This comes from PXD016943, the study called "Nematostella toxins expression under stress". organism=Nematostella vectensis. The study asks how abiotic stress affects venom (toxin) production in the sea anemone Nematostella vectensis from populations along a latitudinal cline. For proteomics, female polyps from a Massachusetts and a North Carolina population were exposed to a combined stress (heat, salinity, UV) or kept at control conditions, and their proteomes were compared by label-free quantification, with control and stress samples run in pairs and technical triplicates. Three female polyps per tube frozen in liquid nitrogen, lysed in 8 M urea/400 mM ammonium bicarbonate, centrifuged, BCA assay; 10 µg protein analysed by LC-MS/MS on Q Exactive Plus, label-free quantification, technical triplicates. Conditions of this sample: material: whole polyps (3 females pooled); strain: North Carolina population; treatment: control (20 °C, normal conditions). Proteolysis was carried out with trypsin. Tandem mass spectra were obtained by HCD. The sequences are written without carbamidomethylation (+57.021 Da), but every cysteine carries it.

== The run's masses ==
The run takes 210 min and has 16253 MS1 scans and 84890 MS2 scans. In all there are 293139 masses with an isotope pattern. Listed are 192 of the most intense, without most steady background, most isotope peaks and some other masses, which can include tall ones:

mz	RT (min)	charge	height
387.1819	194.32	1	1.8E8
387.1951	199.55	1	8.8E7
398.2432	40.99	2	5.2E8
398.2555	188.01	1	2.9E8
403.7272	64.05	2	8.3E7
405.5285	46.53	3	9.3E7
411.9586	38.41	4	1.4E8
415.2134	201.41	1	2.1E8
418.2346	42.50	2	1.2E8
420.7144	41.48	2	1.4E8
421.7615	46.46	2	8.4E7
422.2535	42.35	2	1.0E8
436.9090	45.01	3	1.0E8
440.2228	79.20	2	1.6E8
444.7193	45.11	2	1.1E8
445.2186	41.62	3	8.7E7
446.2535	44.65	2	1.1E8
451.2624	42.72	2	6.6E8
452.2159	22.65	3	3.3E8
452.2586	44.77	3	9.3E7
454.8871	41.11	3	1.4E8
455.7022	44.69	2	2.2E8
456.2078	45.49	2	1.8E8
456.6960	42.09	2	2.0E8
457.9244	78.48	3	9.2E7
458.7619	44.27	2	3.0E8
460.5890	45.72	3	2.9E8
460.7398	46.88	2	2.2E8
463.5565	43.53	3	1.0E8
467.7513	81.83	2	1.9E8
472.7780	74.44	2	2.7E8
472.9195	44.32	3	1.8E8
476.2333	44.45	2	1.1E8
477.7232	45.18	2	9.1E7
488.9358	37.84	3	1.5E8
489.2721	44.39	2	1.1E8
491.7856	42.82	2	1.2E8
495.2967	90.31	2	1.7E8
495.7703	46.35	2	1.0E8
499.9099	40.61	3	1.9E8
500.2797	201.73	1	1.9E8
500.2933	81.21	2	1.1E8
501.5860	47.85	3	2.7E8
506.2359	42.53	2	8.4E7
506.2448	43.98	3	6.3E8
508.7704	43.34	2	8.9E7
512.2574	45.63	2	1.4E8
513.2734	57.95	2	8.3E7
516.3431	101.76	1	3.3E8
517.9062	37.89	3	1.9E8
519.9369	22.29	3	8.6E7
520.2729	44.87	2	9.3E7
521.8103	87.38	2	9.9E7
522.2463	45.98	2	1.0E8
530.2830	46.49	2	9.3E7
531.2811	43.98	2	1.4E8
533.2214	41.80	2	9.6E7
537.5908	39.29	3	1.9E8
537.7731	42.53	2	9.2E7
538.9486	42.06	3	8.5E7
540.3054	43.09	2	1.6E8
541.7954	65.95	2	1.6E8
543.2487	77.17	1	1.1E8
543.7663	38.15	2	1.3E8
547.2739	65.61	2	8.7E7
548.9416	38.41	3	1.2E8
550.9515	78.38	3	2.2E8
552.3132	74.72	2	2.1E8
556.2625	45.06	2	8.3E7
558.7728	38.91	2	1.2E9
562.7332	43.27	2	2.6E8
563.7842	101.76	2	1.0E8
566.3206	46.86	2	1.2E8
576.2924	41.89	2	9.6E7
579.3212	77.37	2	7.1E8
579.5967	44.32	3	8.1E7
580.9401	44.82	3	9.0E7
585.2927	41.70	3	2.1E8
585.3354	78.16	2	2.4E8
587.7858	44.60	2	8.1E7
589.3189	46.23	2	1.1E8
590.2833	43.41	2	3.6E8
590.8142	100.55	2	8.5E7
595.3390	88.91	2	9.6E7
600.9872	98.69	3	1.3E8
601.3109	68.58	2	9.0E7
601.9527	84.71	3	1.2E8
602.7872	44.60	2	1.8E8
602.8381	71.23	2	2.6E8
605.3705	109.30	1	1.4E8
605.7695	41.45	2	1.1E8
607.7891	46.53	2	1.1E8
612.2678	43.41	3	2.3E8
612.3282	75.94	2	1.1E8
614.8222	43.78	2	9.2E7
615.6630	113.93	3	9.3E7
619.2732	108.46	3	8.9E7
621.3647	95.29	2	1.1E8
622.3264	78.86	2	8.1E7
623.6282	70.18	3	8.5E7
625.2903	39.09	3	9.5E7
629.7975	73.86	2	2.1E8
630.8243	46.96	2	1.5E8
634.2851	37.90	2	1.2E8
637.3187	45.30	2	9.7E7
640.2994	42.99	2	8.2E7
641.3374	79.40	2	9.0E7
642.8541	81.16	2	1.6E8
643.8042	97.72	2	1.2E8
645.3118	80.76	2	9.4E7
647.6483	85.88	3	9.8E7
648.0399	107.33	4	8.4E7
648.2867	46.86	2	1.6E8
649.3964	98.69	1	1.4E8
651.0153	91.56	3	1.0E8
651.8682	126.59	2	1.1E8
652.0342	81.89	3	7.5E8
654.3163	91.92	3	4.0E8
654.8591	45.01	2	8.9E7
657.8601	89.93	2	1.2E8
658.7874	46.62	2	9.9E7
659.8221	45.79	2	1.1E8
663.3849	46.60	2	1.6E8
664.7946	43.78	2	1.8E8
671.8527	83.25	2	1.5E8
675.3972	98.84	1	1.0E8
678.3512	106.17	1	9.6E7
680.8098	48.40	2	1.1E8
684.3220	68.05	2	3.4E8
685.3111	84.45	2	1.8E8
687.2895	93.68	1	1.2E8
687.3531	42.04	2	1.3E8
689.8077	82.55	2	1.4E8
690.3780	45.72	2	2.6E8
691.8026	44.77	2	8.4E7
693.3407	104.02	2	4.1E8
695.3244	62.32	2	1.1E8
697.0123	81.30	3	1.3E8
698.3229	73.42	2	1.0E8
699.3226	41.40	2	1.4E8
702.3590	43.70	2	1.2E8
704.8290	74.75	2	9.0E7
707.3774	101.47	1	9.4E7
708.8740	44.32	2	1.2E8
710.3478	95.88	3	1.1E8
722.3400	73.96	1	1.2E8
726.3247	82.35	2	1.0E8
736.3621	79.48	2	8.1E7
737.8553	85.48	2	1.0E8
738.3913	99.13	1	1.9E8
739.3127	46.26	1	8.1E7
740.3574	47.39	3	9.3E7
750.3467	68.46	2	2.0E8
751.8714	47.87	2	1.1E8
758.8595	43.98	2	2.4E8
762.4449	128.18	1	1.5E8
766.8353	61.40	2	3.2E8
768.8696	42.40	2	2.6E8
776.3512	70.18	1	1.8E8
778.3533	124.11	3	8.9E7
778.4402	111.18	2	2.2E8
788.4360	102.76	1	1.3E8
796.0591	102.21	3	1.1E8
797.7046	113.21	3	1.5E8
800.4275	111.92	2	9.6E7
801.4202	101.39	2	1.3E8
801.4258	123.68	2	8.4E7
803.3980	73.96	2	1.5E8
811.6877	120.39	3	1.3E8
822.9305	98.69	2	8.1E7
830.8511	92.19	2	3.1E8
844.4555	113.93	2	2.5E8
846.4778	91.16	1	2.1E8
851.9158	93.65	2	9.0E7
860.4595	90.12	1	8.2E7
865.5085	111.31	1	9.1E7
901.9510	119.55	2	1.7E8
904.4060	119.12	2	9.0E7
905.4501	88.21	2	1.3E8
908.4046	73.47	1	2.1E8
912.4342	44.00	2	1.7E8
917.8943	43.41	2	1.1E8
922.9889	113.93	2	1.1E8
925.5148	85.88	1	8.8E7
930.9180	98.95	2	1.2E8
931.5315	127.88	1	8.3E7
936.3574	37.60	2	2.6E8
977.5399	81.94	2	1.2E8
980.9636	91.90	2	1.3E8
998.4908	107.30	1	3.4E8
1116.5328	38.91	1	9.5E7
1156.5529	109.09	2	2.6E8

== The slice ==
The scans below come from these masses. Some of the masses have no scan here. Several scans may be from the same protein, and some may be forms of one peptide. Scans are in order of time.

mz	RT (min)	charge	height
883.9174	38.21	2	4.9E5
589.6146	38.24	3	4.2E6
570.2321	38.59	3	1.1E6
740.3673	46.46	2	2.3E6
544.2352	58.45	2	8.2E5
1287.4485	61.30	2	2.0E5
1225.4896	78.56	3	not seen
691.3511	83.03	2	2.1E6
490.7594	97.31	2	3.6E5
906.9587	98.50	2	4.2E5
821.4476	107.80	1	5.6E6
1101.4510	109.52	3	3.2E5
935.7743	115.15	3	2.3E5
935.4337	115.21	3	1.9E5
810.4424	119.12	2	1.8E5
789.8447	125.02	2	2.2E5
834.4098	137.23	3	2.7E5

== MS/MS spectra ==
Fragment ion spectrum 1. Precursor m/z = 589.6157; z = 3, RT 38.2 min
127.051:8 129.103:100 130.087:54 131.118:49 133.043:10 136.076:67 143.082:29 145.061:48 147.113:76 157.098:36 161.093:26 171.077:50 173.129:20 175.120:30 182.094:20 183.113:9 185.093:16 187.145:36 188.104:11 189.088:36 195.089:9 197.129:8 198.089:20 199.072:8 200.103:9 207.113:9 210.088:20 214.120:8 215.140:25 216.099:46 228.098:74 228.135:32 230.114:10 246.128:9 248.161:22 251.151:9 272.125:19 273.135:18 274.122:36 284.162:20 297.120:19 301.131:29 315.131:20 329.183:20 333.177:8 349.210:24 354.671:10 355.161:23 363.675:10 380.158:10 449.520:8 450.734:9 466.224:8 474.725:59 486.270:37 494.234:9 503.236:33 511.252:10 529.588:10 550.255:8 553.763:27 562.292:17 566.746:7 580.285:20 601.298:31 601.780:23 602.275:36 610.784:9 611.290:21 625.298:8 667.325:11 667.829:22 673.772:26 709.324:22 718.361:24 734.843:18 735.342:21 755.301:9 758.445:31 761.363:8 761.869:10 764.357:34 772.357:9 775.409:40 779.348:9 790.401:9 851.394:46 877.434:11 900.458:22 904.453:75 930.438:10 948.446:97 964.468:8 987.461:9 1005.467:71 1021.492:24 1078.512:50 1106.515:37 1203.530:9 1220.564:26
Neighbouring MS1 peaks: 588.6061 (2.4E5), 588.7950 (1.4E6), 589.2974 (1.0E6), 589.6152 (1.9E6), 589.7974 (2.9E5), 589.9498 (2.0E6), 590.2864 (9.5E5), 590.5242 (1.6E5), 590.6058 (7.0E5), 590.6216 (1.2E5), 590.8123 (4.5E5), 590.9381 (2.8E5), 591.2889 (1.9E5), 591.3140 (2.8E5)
Match: GSTSTLNTGPSYDHTTK (confidence 0.99)
From: MAM and LDL-receptor class A domain-containing protein (NEMVEDRAFT_v1g239043, A7RL31)
Peaks accounted for: 129.103 is y_1-18, 948.446 is y_8, 147.113 is y_1, 228.098 is b_3-18, 1005.467 is y_9, 136.076 is immonium Y, 474.725 is y_8^2, 130.087 is y_1-17, 171.077 is internal-ST-18, 145.061 is b_2, 216.099 is internal-NT, 851.394 is y_7, 1106.515 is y_10, 486.270 is y_4, 187.145 is internal-TL-28, 157.098 is internal-PS-28, 189.088 is internal-ST, 602.275 is y_11-17^2, 764.357 is y_6, 503.236 is y_9^2, 228.135 is internal-LN, 601.298 is y_5, 553.763 is y_10^2, 1220.564 is y_11, 161.093 is internal-ST-28, 215.140 is internal-TL, 349.210 is y_3, 601.780 is y_11-18^2, 248.161 is y_2, 329.183 is internal-TLN, 315.131 is b_4-18, 198.089 is internal-NT-18, 185.093 is internal-PS, 188.104 is internal-NT-28, 667.325 is y_12^2, 761.869 is y_14^2 iso1, 930.438 is y_8-18, 1203.530 is y_11-17, 610.784 is y_11^2, 494.234 is y_9-18^2, 987.461 is y_9-18, 127.051 is b_2-18, 197.129 is internal-TL-18, 761.363 is y_14^2

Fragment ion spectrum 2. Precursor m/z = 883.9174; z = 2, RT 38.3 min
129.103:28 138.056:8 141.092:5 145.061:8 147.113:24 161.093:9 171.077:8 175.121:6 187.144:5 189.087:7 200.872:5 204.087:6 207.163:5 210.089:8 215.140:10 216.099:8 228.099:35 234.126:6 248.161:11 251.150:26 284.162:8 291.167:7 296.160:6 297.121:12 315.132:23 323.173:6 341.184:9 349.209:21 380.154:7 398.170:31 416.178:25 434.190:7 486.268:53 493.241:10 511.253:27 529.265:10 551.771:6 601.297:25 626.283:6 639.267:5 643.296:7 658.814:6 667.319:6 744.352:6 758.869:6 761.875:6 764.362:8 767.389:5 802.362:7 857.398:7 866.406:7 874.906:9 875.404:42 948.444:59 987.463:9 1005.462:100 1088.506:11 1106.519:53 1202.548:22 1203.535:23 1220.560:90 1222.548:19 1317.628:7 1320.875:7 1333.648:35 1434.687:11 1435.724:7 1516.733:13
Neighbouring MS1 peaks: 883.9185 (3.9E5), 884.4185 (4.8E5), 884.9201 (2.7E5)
Same neutral mass as scan 1, in a different charge state and at about the same time. Recurring here: that scan's y_4, y_5, y_6, y_8, y_9, y_10, y_11 and y_12^2.
Match: GSTSTLNTGPSYDHTTK (confidence 0.99)
From: MAM and LDL-receptor class A domain-containing protein (NEMVEDRAFT_v1g239043, A7RL31)
Peaks accounted for: 1005.462 is y_9, 1220.560 is y_11, 948.444 is y_8, 486.268 is y_4, 1106.519 is y_10, 875.404 is p-17^2, 1333.648 is y_12, 228.099 is b_3-18, 129.103 is y_1-18, 601.297 is y_5, 416.178 is b_5-18, 147.113 is y_1, 1203.535 is y_11-17, 315.132 is b_4-18, 1202.548 is y_11-18, 349.209 is y_3, 1434.687 is y_13, 1088.506 is y_10-18, 248.161 is y_2, 215.140 is internal-TL, 529.265 is b_6-18, 987.463 is y_9-18, 161.093 is internal-ST-28, 874.906 is p-18^2, 764.362 is y_6, 171.077 is internal-ST-18, 145.061 is b_2, 216.099 is internal-NT, 434.190 is b_5, 189.087 is internal-ST, 802.362 is b_9-17, 744.352 is b_8-18, 667.319 is y_12^2, 658.814 is y_12-17^2, 187.144 is internal-TL-28

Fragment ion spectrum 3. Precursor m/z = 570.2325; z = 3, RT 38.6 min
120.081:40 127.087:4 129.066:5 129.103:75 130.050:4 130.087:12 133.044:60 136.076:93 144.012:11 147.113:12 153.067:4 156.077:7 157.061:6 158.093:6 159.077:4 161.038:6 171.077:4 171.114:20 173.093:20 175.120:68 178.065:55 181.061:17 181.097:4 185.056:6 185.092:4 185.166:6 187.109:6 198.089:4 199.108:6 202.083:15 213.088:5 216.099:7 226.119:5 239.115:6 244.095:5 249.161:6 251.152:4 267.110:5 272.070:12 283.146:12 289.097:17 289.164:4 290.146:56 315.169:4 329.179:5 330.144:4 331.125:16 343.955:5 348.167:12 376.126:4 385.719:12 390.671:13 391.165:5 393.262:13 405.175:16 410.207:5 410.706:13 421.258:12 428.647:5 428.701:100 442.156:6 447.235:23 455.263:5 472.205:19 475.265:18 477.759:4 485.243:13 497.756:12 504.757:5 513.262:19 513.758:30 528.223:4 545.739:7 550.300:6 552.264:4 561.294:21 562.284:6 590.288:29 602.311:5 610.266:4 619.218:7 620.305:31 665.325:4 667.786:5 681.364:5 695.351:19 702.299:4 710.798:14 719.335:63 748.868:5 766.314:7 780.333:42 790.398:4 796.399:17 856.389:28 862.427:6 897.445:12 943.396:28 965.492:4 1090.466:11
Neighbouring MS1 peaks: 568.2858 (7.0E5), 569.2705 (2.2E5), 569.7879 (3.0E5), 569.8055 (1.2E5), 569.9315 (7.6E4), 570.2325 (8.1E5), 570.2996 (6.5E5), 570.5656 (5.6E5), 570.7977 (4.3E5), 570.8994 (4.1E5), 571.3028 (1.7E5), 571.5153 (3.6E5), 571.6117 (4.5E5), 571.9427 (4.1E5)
Match: CQSNEFYCSKDDR (confidence 0.99)
From: MAM and LDL-receptor class A domain-containing protein (NEMVEDRAFT_v1g239043, A7RL31)
Peaks accounted for: 136.076 is immonium Y, 175.120 is y_1, 133.044 is a_1, 290.146 is y_2, 780.333 is y_6, 120.081 is immonium F, 620.305 is y_5, 943.396 is y_7, 472.205 is y_7^2, 289.097 is b_2, 405.175 is y_3, 331.125 is internal-SNE, 710.798 is y_11^2, 390.671 is y_6^2, 272.070 is b_2-17, 1090.466 is y_8, 619.218 is b_5, 766.314 is y_12-17^2, 545.739 is y_8^2, 158.093 is y_1-17, 391.165 is internal-NEF, 330.144 is internal-QSN, 376.126 is b_3, 610.266 is y_9^2

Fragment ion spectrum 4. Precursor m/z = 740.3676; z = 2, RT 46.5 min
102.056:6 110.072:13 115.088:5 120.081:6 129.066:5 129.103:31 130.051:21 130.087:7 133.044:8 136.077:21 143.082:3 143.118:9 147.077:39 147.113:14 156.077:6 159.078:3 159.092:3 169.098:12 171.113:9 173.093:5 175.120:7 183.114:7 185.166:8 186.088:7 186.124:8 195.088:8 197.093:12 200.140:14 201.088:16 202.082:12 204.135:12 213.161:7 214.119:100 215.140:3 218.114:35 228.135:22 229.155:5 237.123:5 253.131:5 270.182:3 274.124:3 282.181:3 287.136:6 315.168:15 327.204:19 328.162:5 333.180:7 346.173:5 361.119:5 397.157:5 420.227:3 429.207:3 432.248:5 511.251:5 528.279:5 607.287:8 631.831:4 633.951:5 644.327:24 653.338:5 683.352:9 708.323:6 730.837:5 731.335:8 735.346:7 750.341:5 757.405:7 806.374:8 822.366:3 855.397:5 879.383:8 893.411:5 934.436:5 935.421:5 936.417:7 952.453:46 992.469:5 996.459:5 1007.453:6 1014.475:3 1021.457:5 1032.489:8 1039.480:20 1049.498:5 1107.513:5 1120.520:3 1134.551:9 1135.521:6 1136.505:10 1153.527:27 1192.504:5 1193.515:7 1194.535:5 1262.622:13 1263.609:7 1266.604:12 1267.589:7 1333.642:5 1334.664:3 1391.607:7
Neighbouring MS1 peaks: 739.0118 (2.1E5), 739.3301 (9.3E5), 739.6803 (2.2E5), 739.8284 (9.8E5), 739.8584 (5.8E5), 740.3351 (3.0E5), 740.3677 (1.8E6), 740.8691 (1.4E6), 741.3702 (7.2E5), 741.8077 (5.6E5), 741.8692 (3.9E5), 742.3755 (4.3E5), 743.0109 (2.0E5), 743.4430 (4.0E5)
Match: VNLNSPSDHGLQAQ (confidence 0.99)
From: MAM and LDL-receptor class A domain-containing protein (NEMVEDRAFT_v1g239043, A7RL31)
Peaks accounted for: 214.119 is b_2, 952.453 is y_9, 147.077 is y_1, 218.114 is y_2, 1153.527 is y_11, 228.135 is internal-NL, 130.051 is y_1-17, 1039.480 is y_10, 327.204 is b_3, 201.088 is y_2-17, 315.168 is internal-LNS, 200.140 is internal-NL-28, 110.072 is immonium H, 1262.622 is b_12, 202.082 is internal-NS, 1266.604 is y_12, 197.093 is b_2-17, 1136.505 is y_11-17, 1134.551 is b_11, 171.113 is internal-GL, 143.118 is internal-GL-28, 186.124 is a_2, 607.287 is internal-PSDHGL, 195.088 is internal-HG, 1135.521 is y_11-18, 1333.642 is b_13, 328.162 is y_3-18, 528.279 is b_5, 346.173 is y_3, 511.251 is b_5-17, 129.066 is y_1-18, 653.338 is y_6, 855.397 is y_8, 934.436 is y_9-18, 935.421 is y_9-17, 429.207 is internal-NLNS

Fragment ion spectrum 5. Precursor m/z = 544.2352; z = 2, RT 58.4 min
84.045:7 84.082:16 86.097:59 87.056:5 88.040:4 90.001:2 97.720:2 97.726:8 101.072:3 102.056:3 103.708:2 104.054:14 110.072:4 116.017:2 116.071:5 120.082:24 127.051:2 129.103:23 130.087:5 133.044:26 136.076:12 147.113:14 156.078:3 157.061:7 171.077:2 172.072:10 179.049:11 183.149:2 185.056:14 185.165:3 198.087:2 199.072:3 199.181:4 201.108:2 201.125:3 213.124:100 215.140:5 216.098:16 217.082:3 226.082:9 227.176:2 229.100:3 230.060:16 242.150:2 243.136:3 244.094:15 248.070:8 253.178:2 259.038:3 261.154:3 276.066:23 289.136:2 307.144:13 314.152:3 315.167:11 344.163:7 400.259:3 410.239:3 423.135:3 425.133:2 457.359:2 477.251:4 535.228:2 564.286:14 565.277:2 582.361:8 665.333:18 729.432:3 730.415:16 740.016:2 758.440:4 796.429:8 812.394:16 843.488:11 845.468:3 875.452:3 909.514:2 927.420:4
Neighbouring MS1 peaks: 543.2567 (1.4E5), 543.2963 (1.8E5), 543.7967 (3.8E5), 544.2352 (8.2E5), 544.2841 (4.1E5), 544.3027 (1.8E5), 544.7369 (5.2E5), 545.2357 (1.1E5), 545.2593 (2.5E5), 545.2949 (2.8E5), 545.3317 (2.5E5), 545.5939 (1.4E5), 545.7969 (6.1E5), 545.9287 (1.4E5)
Match: CDFTSGLCK (confidence 0.99)
From: MAM and LDL-receptor class A domain-containing protein (NEMVEDRAFT_v1g239043, A7RL31)
Peaks accounted for: 86.097 is immonium L/I, 133.044 is a_1, 120.082 is immonium F, 276.066 is b_2, 129.103 is y_1-18, 665.333 is y_6, 812.394 is y_7, 84.082 is immonium K-17, 147.113 is y_1, 564.286 is y_5, 307.144 is y_2, 248.070 is a_2, 130.087 is y_1-17, 88.040 is immonium D, 477.251 is y_4, 927.420 is y_8, 423.135 is b_3, 289.136 is y_2-18, 535.228 is p-18^2

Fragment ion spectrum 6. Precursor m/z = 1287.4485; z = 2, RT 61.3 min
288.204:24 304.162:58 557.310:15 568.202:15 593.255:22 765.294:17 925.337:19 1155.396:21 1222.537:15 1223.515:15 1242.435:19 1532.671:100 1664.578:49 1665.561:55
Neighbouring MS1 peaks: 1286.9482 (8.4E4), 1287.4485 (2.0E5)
Match: GSCTSSDN(+0.98)VCDFSDDCGDSSDER at M+1 (confidence 0.50); or GSCTSSDNVCDFSDDCGDSSDER at M+2 (confidence 0.35)
Deamidation and a 13C precursor both add about 1 Da.
From: MAM and LDL-receptor class A domain-containing protein (NEMVEDRAFT_v1g239043, A7RL31)
Fragments explained for the first candidate: 304.162 is y_2, 593.255 is y_5, 1155.396 is y_10, 925.337 is y_8, 1242.435 is y_11, 765.294 is y_7

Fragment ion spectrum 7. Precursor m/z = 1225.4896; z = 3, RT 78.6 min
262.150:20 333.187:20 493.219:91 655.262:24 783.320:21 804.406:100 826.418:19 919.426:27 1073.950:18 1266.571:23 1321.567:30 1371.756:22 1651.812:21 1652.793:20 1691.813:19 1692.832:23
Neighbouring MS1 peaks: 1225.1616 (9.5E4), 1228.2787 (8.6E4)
Match: NSGHCVQQQQVCDFTDDCGDGTDEDPTLCASR at M+2 (confidence 0.85); or anything else (confidence 0.15)
From: MAM and LDL-receptor class A domain-containing protein (NEMVEDRAFT_v1g239043, A7RL31)
Peaks accounted for: 804.406 is y_7, 493.219 is y_4, 1321.567 is y_12, 919.426 is y_8, 655.262 is b_6, 1266.571 is b_11, 783.320 is b_7, 262.150 is y_2, 333.187 is y_3

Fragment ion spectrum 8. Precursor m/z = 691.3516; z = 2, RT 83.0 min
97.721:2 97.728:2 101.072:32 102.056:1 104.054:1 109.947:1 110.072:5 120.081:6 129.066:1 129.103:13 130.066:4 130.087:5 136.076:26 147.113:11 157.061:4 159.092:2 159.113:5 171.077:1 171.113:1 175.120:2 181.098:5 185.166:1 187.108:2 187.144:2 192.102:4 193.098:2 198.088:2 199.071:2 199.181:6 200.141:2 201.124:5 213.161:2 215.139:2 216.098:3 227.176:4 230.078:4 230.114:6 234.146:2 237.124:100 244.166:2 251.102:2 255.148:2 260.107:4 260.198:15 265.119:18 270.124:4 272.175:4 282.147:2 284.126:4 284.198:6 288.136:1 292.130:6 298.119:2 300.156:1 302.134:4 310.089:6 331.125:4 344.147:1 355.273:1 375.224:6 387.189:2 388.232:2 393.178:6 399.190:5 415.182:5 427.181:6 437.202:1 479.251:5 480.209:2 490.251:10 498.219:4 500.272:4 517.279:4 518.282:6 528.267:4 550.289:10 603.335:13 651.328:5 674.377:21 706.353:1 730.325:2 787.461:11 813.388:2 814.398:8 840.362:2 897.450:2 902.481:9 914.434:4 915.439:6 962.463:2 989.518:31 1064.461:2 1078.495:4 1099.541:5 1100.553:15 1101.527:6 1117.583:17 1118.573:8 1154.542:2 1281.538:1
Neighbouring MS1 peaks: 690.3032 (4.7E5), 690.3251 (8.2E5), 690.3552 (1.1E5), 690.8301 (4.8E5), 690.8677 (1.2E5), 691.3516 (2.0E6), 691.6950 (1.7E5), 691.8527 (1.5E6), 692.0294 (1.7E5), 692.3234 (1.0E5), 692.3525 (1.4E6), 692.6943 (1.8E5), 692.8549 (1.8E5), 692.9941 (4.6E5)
Match: TYQSDIALDDIK (confidence 0.99)
From: MAM and LDL-receptor class A domain-containing protein (NEMVEDRAFT_v1g239043, A7RL31)
Peaks accounted for: 237.124 is a_2, 101.072 is immonium Q, 989.518 is y_9, 136.076 is immonium Y, 674.377 is y_6, 265.119 is b_2, 1117.583 is y_10, 260.198 is y_2, 1100.553 is y_10-17, 603.335 is y_5, 129.103 is y_1-18, 787.461 is y_7, 147.113 is y_1, 490.251 is y_4, 550.289 is y_10-18^2, 902.481 is y_8, 375.224 is y_3, 393.178 is b_3, 292.130 is internal-YQ, 130.087 is y_1-17, 415.182 is internal-ALDD, 331.125 is internal-QSD, 216.098 is internal-QS, 480.209 is b_4, 387.189 is internal-SDIA, 198.088 is internal-QS-18, 344.147 is internal-LDD, 300.156 is internal-DIA

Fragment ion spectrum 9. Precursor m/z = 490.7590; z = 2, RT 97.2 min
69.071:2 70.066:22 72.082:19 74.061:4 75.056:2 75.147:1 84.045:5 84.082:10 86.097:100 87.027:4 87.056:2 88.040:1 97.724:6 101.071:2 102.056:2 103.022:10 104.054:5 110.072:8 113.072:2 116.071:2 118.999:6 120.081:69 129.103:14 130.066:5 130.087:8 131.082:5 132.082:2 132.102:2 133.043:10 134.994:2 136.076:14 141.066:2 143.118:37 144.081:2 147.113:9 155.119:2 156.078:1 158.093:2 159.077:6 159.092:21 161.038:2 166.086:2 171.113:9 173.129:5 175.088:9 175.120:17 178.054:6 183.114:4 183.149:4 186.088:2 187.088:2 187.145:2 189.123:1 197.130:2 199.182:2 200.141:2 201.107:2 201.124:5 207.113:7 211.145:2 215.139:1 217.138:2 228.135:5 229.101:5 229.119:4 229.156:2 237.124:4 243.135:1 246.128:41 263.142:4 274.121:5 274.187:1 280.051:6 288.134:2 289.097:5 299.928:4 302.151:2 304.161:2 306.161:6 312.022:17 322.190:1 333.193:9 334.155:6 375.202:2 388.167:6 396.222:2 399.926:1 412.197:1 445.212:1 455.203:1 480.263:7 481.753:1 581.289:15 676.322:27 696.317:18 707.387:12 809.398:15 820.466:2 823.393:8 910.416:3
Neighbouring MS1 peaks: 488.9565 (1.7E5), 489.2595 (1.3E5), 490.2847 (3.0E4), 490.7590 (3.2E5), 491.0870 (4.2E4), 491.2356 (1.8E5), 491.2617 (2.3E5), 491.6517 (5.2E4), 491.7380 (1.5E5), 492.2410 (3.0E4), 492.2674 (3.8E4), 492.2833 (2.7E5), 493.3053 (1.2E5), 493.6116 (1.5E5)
Match: CINIFWK (confidence 0.99)
From: MAM and LDL-receptor class A domain-containing protein (NEMVEDRAFT_v1g239043, A7RL31)
Peaks accounted for: 86.097 is immonium L/I, 120.081 is immonium F, 246.128 is a_2, 159.092 is immonium W, 129.103 is y_1-18, 707.387 is y_5, 133.043 is a_1, 84.082 is immonium K-17, 147.113 is y_1, 333.193 is y_2, 130.087 is y_1-17, 480.263 is y_3, 388.167 is b_3, 274.121 is b_2, 375.202 is internal-NIF, 87.056 is immonium N, 820.466 is y_6, 481.753 is p-18^2

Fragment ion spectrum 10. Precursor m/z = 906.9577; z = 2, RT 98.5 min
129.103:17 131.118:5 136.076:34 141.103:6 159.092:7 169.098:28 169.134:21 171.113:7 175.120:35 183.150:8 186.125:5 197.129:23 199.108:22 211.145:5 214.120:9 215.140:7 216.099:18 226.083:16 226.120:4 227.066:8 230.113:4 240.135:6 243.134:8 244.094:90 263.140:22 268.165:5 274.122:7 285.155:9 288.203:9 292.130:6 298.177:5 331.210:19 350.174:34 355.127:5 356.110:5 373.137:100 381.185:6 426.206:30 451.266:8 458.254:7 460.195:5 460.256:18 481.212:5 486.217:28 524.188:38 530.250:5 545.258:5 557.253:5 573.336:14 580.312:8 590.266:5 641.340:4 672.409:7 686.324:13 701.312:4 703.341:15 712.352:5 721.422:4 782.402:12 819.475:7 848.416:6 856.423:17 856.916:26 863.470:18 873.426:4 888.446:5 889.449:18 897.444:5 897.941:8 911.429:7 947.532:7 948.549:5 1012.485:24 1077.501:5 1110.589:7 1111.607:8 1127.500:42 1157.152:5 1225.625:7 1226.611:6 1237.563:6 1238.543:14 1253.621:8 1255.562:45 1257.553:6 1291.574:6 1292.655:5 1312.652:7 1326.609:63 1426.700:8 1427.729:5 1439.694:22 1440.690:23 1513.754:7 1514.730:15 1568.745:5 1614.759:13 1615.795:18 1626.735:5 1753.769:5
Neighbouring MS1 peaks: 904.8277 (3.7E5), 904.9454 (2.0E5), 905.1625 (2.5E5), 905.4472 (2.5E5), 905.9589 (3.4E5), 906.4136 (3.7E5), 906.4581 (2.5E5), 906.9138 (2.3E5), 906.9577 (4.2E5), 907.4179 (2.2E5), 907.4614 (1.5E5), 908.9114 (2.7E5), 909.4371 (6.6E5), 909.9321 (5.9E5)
Match: VPTSNSDYQFVIEGVR at M+2 (confidence 0.99)
From: MAM and LDL-receptor class A domain-containing protein (NEMVEDRAFT_v1g239043, A7RL31)
Peaks accounted for: 175.120 is y_1, 136.076 is immonium Y, 197.129 is b_2, 169.134 is a_2, 331.210 is y_3, 460.256 is y_4, 856.423 is y_15^2, 573.336 is y_5, 897.941 is p-17^2 iso1, 1426.700 is y_12, 1225.625 is y_10, 1110.589 is y_9, 819.475 is y_7, 1312.652 is y_11, 672.409 is y_6, 947.532 is y_8, 897.444 is p-17^2, 298.177 is b_3, 701.312 is b_7

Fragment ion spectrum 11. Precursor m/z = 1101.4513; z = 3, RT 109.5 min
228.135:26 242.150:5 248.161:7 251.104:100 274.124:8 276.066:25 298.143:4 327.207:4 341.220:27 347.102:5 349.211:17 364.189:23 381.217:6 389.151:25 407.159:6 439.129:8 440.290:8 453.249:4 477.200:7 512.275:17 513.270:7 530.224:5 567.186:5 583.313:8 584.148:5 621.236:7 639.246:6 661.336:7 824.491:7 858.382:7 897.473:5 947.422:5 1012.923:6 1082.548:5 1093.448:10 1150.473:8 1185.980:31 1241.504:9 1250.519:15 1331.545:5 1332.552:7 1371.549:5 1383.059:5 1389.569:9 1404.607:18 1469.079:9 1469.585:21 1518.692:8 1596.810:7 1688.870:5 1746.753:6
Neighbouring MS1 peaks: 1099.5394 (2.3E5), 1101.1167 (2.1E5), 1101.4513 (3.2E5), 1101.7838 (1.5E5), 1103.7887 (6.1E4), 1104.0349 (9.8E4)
Match: SYLCDYQADCMFNDLSDESKCDAYTTK at M+2 (confidence 0.98)
From: MAM and LDL-receptor class A domain-containing protein (NEMVEDRAFT_v1g239043, A7RL31)
Peaks accounted for: 251.104 is b_2, 1185.980 is y_20^2, 276.066 is internal-CD, 389.151 is internal-LCD, 364.189 is b_3, 1469.585 is y_24^2 iso1, 1404.607 is y_12, 512.275 is y_4, 349.211 is y_3, 1241.504 is y_21-17^2, 1469.079 is y_24^2, 583.313 is y_5, 274.124 is internal-LC, 439.129 is internal-CDY, 1150.473 is y_19^2, 858.382 is y_7, 621.236 is b_5-18, 248.161 is y_2, 1746.753 is y_15, 639.246 is b_5, 1012.923 is y_17^2, 407.159 is internal-DYQ, 1331.545 is y_22^2, 347.102 is internal-ADC, 567.186 is internal-CDYQ, 947.422 is y_16^2

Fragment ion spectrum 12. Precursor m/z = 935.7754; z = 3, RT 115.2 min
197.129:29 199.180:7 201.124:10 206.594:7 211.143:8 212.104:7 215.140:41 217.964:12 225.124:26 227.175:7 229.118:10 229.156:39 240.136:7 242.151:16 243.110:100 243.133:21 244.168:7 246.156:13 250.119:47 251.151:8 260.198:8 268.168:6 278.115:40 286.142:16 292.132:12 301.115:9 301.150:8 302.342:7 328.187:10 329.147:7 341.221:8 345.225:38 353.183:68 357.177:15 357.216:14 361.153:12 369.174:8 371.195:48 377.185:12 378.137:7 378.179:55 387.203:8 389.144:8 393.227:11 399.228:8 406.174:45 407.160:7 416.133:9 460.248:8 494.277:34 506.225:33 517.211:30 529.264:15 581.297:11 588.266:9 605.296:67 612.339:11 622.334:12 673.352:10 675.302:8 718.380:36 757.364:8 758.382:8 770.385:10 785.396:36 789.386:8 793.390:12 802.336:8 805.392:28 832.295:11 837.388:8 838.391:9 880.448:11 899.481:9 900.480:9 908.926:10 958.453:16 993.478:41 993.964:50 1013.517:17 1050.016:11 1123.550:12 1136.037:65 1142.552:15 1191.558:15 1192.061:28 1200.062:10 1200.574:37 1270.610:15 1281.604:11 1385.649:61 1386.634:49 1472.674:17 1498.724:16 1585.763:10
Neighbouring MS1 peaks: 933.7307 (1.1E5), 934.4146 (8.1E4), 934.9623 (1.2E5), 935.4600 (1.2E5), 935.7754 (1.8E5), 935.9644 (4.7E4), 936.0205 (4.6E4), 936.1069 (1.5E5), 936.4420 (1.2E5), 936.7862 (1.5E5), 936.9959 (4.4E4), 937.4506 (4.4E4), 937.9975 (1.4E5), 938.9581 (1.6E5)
Match: GANYQGDIAVDDISFDKDCFIDVAR at M+1 (confidence 0.98)
From: MAM and LDL-receptor class A domain-containing protein (NEMVEDRAFT_v1g239043, A7RL31)
Peaks accounted for: 243.110 is b_3, 1136.037 is y_20^2, 1385.649 is y_11, 378.179 is a_4, 406.174 is b_4, 993.478 is y_17^2, 345.225 is y_3, 1200.574 is y_21^2 iso1, 506.225 is internal-FDKD, 517.211 is b_5-17, 1192.061 is y_21-17^2 iso1, 1472.674 is y_12, 286.142 is internal-GDI, 1191.558 is y_21-17^2, 357.177 is internal-GDIA, 246.156 is y_2, 793.390 is y_13^2, 1123.550 is y_9, 880.448 is y_7, 1281.604 is y_22^2, 1050.016 is y_18^2, 1585.763 is y_13, 328.187 is internal-IDV, 1200.062 is y_21^2, 301.115 is internal-QGD, 460.248 is y_4, 389.144 is b_4-17, 802.336 is b_8-17

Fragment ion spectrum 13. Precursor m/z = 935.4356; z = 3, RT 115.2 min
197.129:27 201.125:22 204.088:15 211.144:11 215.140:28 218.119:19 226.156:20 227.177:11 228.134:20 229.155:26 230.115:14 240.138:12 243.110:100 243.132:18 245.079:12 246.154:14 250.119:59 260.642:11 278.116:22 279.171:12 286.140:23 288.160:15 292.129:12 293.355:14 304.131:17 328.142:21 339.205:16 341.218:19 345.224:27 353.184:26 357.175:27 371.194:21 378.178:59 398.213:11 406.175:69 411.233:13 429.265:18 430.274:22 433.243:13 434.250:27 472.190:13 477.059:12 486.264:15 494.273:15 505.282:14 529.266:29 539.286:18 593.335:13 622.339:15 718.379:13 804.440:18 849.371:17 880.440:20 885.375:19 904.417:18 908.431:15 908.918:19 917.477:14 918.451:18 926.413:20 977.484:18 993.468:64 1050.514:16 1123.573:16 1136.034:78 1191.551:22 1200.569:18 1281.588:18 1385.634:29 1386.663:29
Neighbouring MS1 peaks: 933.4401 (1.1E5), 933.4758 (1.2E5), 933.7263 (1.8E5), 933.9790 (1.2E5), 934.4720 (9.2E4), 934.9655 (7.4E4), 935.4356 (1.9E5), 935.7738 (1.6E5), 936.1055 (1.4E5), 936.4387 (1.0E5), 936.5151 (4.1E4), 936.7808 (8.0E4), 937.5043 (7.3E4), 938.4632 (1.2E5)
Match: GANYQGDIAVDDISFDKDCFIDVAR (confidence 0.90)
From: MAM and LDL-receptor class A domain-containing protein (NEMVEDRAFT_v1g239043, A7RL31)
Peaks accounted for: 243.110 is b_3, 1136.034 is y_20^2, 406.175 is b_4, 993.468 is y_17^2, 378.178 is a_4, 1385.634 is y_11, 345.224 is y_3, 357.175 is internal-GDIA, 286.140 is internal-GDI, 1191.551 is y_21-17^2, 880.440 is y_7, 1281.588 is y_22^2, 1123.573 is y_9, 908.431 is y_15^2, 246.154 is y_2

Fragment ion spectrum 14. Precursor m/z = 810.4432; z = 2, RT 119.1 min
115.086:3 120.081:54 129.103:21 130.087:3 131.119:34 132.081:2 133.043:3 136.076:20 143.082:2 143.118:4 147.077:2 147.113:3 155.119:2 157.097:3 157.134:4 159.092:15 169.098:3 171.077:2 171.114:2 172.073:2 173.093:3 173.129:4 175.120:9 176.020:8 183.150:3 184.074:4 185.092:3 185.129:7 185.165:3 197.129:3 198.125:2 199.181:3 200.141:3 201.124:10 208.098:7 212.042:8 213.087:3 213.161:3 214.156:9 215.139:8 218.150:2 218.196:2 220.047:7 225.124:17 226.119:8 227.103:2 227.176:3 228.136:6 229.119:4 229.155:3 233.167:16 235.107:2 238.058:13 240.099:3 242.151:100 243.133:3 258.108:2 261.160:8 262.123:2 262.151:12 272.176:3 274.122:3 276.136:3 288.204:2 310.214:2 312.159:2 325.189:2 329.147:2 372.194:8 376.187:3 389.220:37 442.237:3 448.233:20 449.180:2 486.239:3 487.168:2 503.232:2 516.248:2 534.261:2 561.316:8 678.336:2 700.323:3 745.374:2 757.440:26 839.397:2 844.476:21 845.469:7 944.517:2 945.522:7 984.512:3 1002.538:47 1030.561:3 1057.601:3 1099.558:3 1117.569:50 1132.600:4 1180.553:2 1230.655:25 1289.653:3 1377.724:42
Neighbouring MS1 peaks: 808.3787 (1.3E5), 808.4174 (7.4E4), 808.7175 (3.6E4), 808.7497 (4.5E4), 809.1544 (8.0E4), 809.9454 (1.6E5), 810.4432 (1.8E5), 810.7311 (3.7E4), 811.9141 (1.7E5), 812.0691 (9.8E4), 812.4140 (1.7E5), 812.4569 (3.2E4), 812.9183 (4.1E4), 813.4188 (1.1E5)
Match: LQFLDGTSPVIWSR at M+1 (confidence 0.99)
From: MAM and LDL-receptor class A domain-containing protein (NEMVEDRAFT_v1g239043, A7RL31)
Peaks accounted for: 242.151 is b_2, 120.081 is immonium F, 1117.569 is y_10, 1002.538 is y_9, 1377.724 is y_12, 389.220 is b_3, 757.440 is y_6, 1230.655 is y_11, 844.476 is y_7, 448.233 is y_3, 225.124 is b_2-17, 233.167 is internal-FL-28, 159.092 is immonium W, 262.151 is y_2, 201.124 is internal-LD-28, 175.120 is y_1, 214.156 is a_2, 261.160 is internal-FL, 561.316 is y_4, 372.194 is b_3-17, 945.522 is y_8, 229.119 is internal-LD, 276.136 is internal-QF, 197.129 is internal-PV, 185.165 is internal-VI-28, 376.187 is internal-FLD, 1099.558 is y_10-18, 274.122 is internal-WS, 185.092 is internal-SP, 157.097 is internal-SP-28, 213.161 is internal-VI, 310.214 is internal-PVI

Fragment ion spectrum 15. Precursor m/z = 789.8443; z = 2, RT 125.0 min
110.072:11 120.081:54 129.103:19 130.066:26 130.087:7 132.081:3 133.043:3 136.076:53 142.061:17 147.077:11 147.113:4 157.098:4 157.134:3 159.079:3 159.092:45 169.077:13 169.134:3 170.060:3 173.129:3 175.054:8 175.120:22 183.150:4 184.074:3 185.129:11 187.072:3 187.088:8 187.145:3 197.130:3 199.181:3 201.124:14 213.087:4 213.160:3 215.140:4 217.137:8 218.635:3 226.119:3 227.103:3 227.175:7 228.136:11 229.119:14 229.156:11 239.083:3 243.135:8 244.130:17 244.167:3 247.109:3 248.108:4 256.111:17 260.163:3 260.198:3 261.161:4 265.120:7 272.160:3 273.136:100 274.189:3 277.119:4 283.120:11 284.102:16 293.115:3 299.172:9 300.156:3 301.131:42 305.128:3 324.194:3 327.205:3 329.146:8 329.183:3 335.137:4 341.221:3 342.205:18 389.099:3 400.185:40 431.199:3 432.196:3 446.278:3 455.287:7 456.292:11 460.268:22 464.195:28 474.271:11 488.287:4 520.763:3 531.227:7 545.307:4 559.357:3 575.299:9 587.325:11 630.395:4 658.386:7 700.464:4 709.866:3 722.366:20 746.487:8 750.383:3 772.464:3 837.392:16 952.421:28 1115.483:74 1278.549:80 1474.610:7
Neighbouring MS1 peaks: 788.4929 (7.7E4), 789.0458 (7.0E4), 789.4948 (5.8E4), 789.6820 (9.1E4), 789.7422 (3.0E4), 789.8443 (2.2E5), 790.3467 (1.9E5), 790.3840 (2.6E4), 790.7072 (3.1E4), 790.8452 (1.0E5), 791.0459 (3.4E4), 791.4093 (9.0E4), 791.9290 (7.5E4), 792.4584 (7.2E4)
Match: NWYYDDFDWVR (confidence 0.99)
From: MAM and LDL-receptor class A domain-containing protein (NEMVEDRAFT_v1g239043, A7RL31)
Peaks accounted for: 273.136 is a_2, 1278.549 is y_9, 1115.483 is y_8, 120.081 is immonium F, 136.076 is immonium Y, 159.092 is immonium W, 301.131 is b_2, 952.421 is y_7, 464.195 is b_3, 460.268 is y_3, 175.120 is y_1, 722.366 is y_5, 284.102 is b_2-17, 837.392 is y_6, 283.120 is b_2-18, 575.299 is y_4, 274.189 is y_2

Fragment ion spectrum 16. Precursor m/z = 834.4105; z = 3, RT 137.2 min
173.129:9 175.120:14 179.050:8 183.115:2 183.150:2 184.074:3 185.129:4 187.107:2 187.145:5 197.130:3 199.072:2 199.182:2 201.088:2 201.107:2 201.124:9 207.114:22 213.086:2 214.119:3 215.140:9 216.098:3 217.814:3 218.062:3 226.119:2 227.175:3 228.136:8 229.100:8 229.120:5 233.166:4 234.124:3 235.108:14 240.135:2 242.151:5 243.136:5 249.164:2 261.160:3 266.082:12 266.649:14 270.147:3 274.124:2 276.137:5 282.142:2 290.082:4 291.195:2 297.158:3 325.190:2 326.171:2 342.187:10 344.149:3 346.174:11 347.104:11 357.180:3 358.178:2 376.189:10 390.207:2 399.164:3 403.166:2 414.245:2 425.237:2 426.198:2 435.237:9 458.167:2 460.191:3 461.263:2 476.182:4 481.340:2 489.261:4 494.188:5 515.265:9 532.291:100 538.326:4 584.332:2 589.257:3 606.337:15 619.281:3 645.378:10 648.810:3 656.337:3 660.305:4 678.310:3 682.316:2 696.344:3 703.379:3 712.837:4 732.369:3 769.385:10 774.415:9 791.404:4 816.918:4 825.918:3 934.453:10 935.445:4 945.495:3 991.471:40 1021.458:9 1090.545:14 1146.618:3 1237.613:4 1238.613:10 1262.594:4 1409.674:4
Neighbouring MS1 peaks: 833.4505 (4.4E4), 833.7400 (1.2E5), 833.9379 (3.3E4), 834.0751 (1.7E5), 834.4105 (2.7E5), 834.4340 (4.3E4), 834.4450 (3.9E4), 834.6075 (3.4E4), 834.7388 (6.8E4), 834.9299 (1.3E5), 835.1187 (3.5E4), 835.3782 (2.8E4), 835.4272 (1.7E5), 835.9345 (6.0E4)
Match: SFSGDIAIDDLQFVGCELPPYR at M+2 (confidence 0.99)
From: MAM and LDL-receptor class A domain-containing protein (NEMVEDRAFT_v1g239043, A7RL31)
Peaks accounted for: 532.291 is y_4, 991.471 is y_8, 207.114 is a_2, 235.108 is b_2, 175.120 is y_1, 1090.545 is y_9, 266.649 is y_4^2, 347.104 is internal-GCE, 1238.613 is y_10 iso1, 934.453 is y_7, 645.378 is y_5, 201.124 is internal-DI-28, 215.140 is internal-EL-28, 774.415 is y_6, 515.265 is y_4-17, 1021.458 is b_10, 435.237 is y_3, 276.137 is internal-QF, 229.120 is internal-DI, 242.151 is internal-LQ, 243.136 is internal-EL, 494.188 is b_5, 185.129 is internal-IA, 476.182 is b_5-18, 660.305 is b_7-18, 791.404 is b_8, 1262.594 is b_12, 1409.674 is b_13, 1237.613 is y_10, 290.082 is internal-CE, 678.310 is b_7, 344.149 is internal-IDD, 218.062 is internal-GC, 589.257 is b_6-18, 357.180 is internal-DLQ, 460.191 is internal-GCEL, 358.178 is internal-PPY, 403.166 is internal-CEL

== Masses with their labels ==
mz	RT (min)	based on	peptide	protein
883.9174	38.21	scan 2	GSTSTLNTGPSYDHTTK	MAM and LDL-receptor class A domain-containing protein (A7RL31)
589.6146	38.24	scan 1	GSTSTLNTGPSYDHTTK	MAM and LDL-receptor class A domain-containing protein (A7RL31)
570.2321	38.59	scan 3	CQSNEFYCSKDDR	MAM and LDL-receptor class A domain-containing protein (A7RL31)
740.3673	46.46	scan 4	VNLNSPSDHGLQAQ	MAM and LDL-receptor class A domain-containing protein (A7RL31)
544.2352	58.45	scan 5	CDFTSGLCK	MAM and LDL-receptor class A domain-containing protein (A7RL31)
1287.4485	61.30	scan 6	GSCTSSDN(+0.98)VCDFSDDCGDSSDER at M+1 (uncertain)	MAM and LDL-receptor class A domain-containing protein (A7RL31)
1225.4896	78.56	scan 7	NSGHCVQQQQVCDFTDDCGDGTDEDPTLCASR at M+2	MAM and LDL-receptor class A domain-containing protein (A7RL31)
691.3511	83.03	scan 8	TYQSDIALDDIK	MAM and LDL-receptor class A domain-containing protein (A7RL31)
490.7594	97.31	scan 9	CINIFWK	MAM and LDL-receptor class A domain-containing protein (A7RL31)
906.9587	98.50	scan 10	VPTSNSDYQFVIEGVR at M+2	MAM and LDL-receptor class A domain-containing protein (A7RL31)
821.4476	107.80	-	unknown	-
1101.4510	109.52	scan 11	SYLCDYQADCMFNDLSDESKCDAYTTK at M+2	MAM and LDL-receptor class A domain-containing protein (A7RL31)
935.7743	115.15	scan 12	GANYQGDIAVDDISFDKDCFIDVAR at M+1	MAM and LDL-receptor class A domain-containing protein (A7RL31)
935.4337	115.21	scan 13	GANYQGDIAVDDISFDKDCFIDVAR	MAM and LDL-receptor class A domain-containing protein (A7RL31)
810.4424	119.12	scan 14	LQFLDGTSPVIWSR at M+1	MAM and LDL-receptor class A domain-containing protein (A7RL31)
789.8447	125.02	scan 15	NWYYDDFDWVR	MAM and LDL-receptor class A domain-containing protein (A7RL31)
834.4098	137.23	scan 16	SFSGDIAIDDLQFVGCELPPYR at M+2	MAM and LDL-receptor class A domain-containing protein (A7RL31)

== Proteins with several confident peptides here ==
- Scans 1, 2, 3, 4, 5, 6, 7, 8, 9, 10, 11, 12, 13, 14, 15 and 16: 14 peptides of MAM and LDL-receptor class A domain-containing protein (NEMVEDRAFT_v1g239043, A7RL31). These scans cover residues 2518-2539, 2551-2573, 2582-2590, 2911-2924, 2996-3022, 3149-3164, 3388-3412, 3423-3454, 3469-3479, 3632-3651, 3829-3840, 3891-3907 and 4004-4017 of its 5014 residues.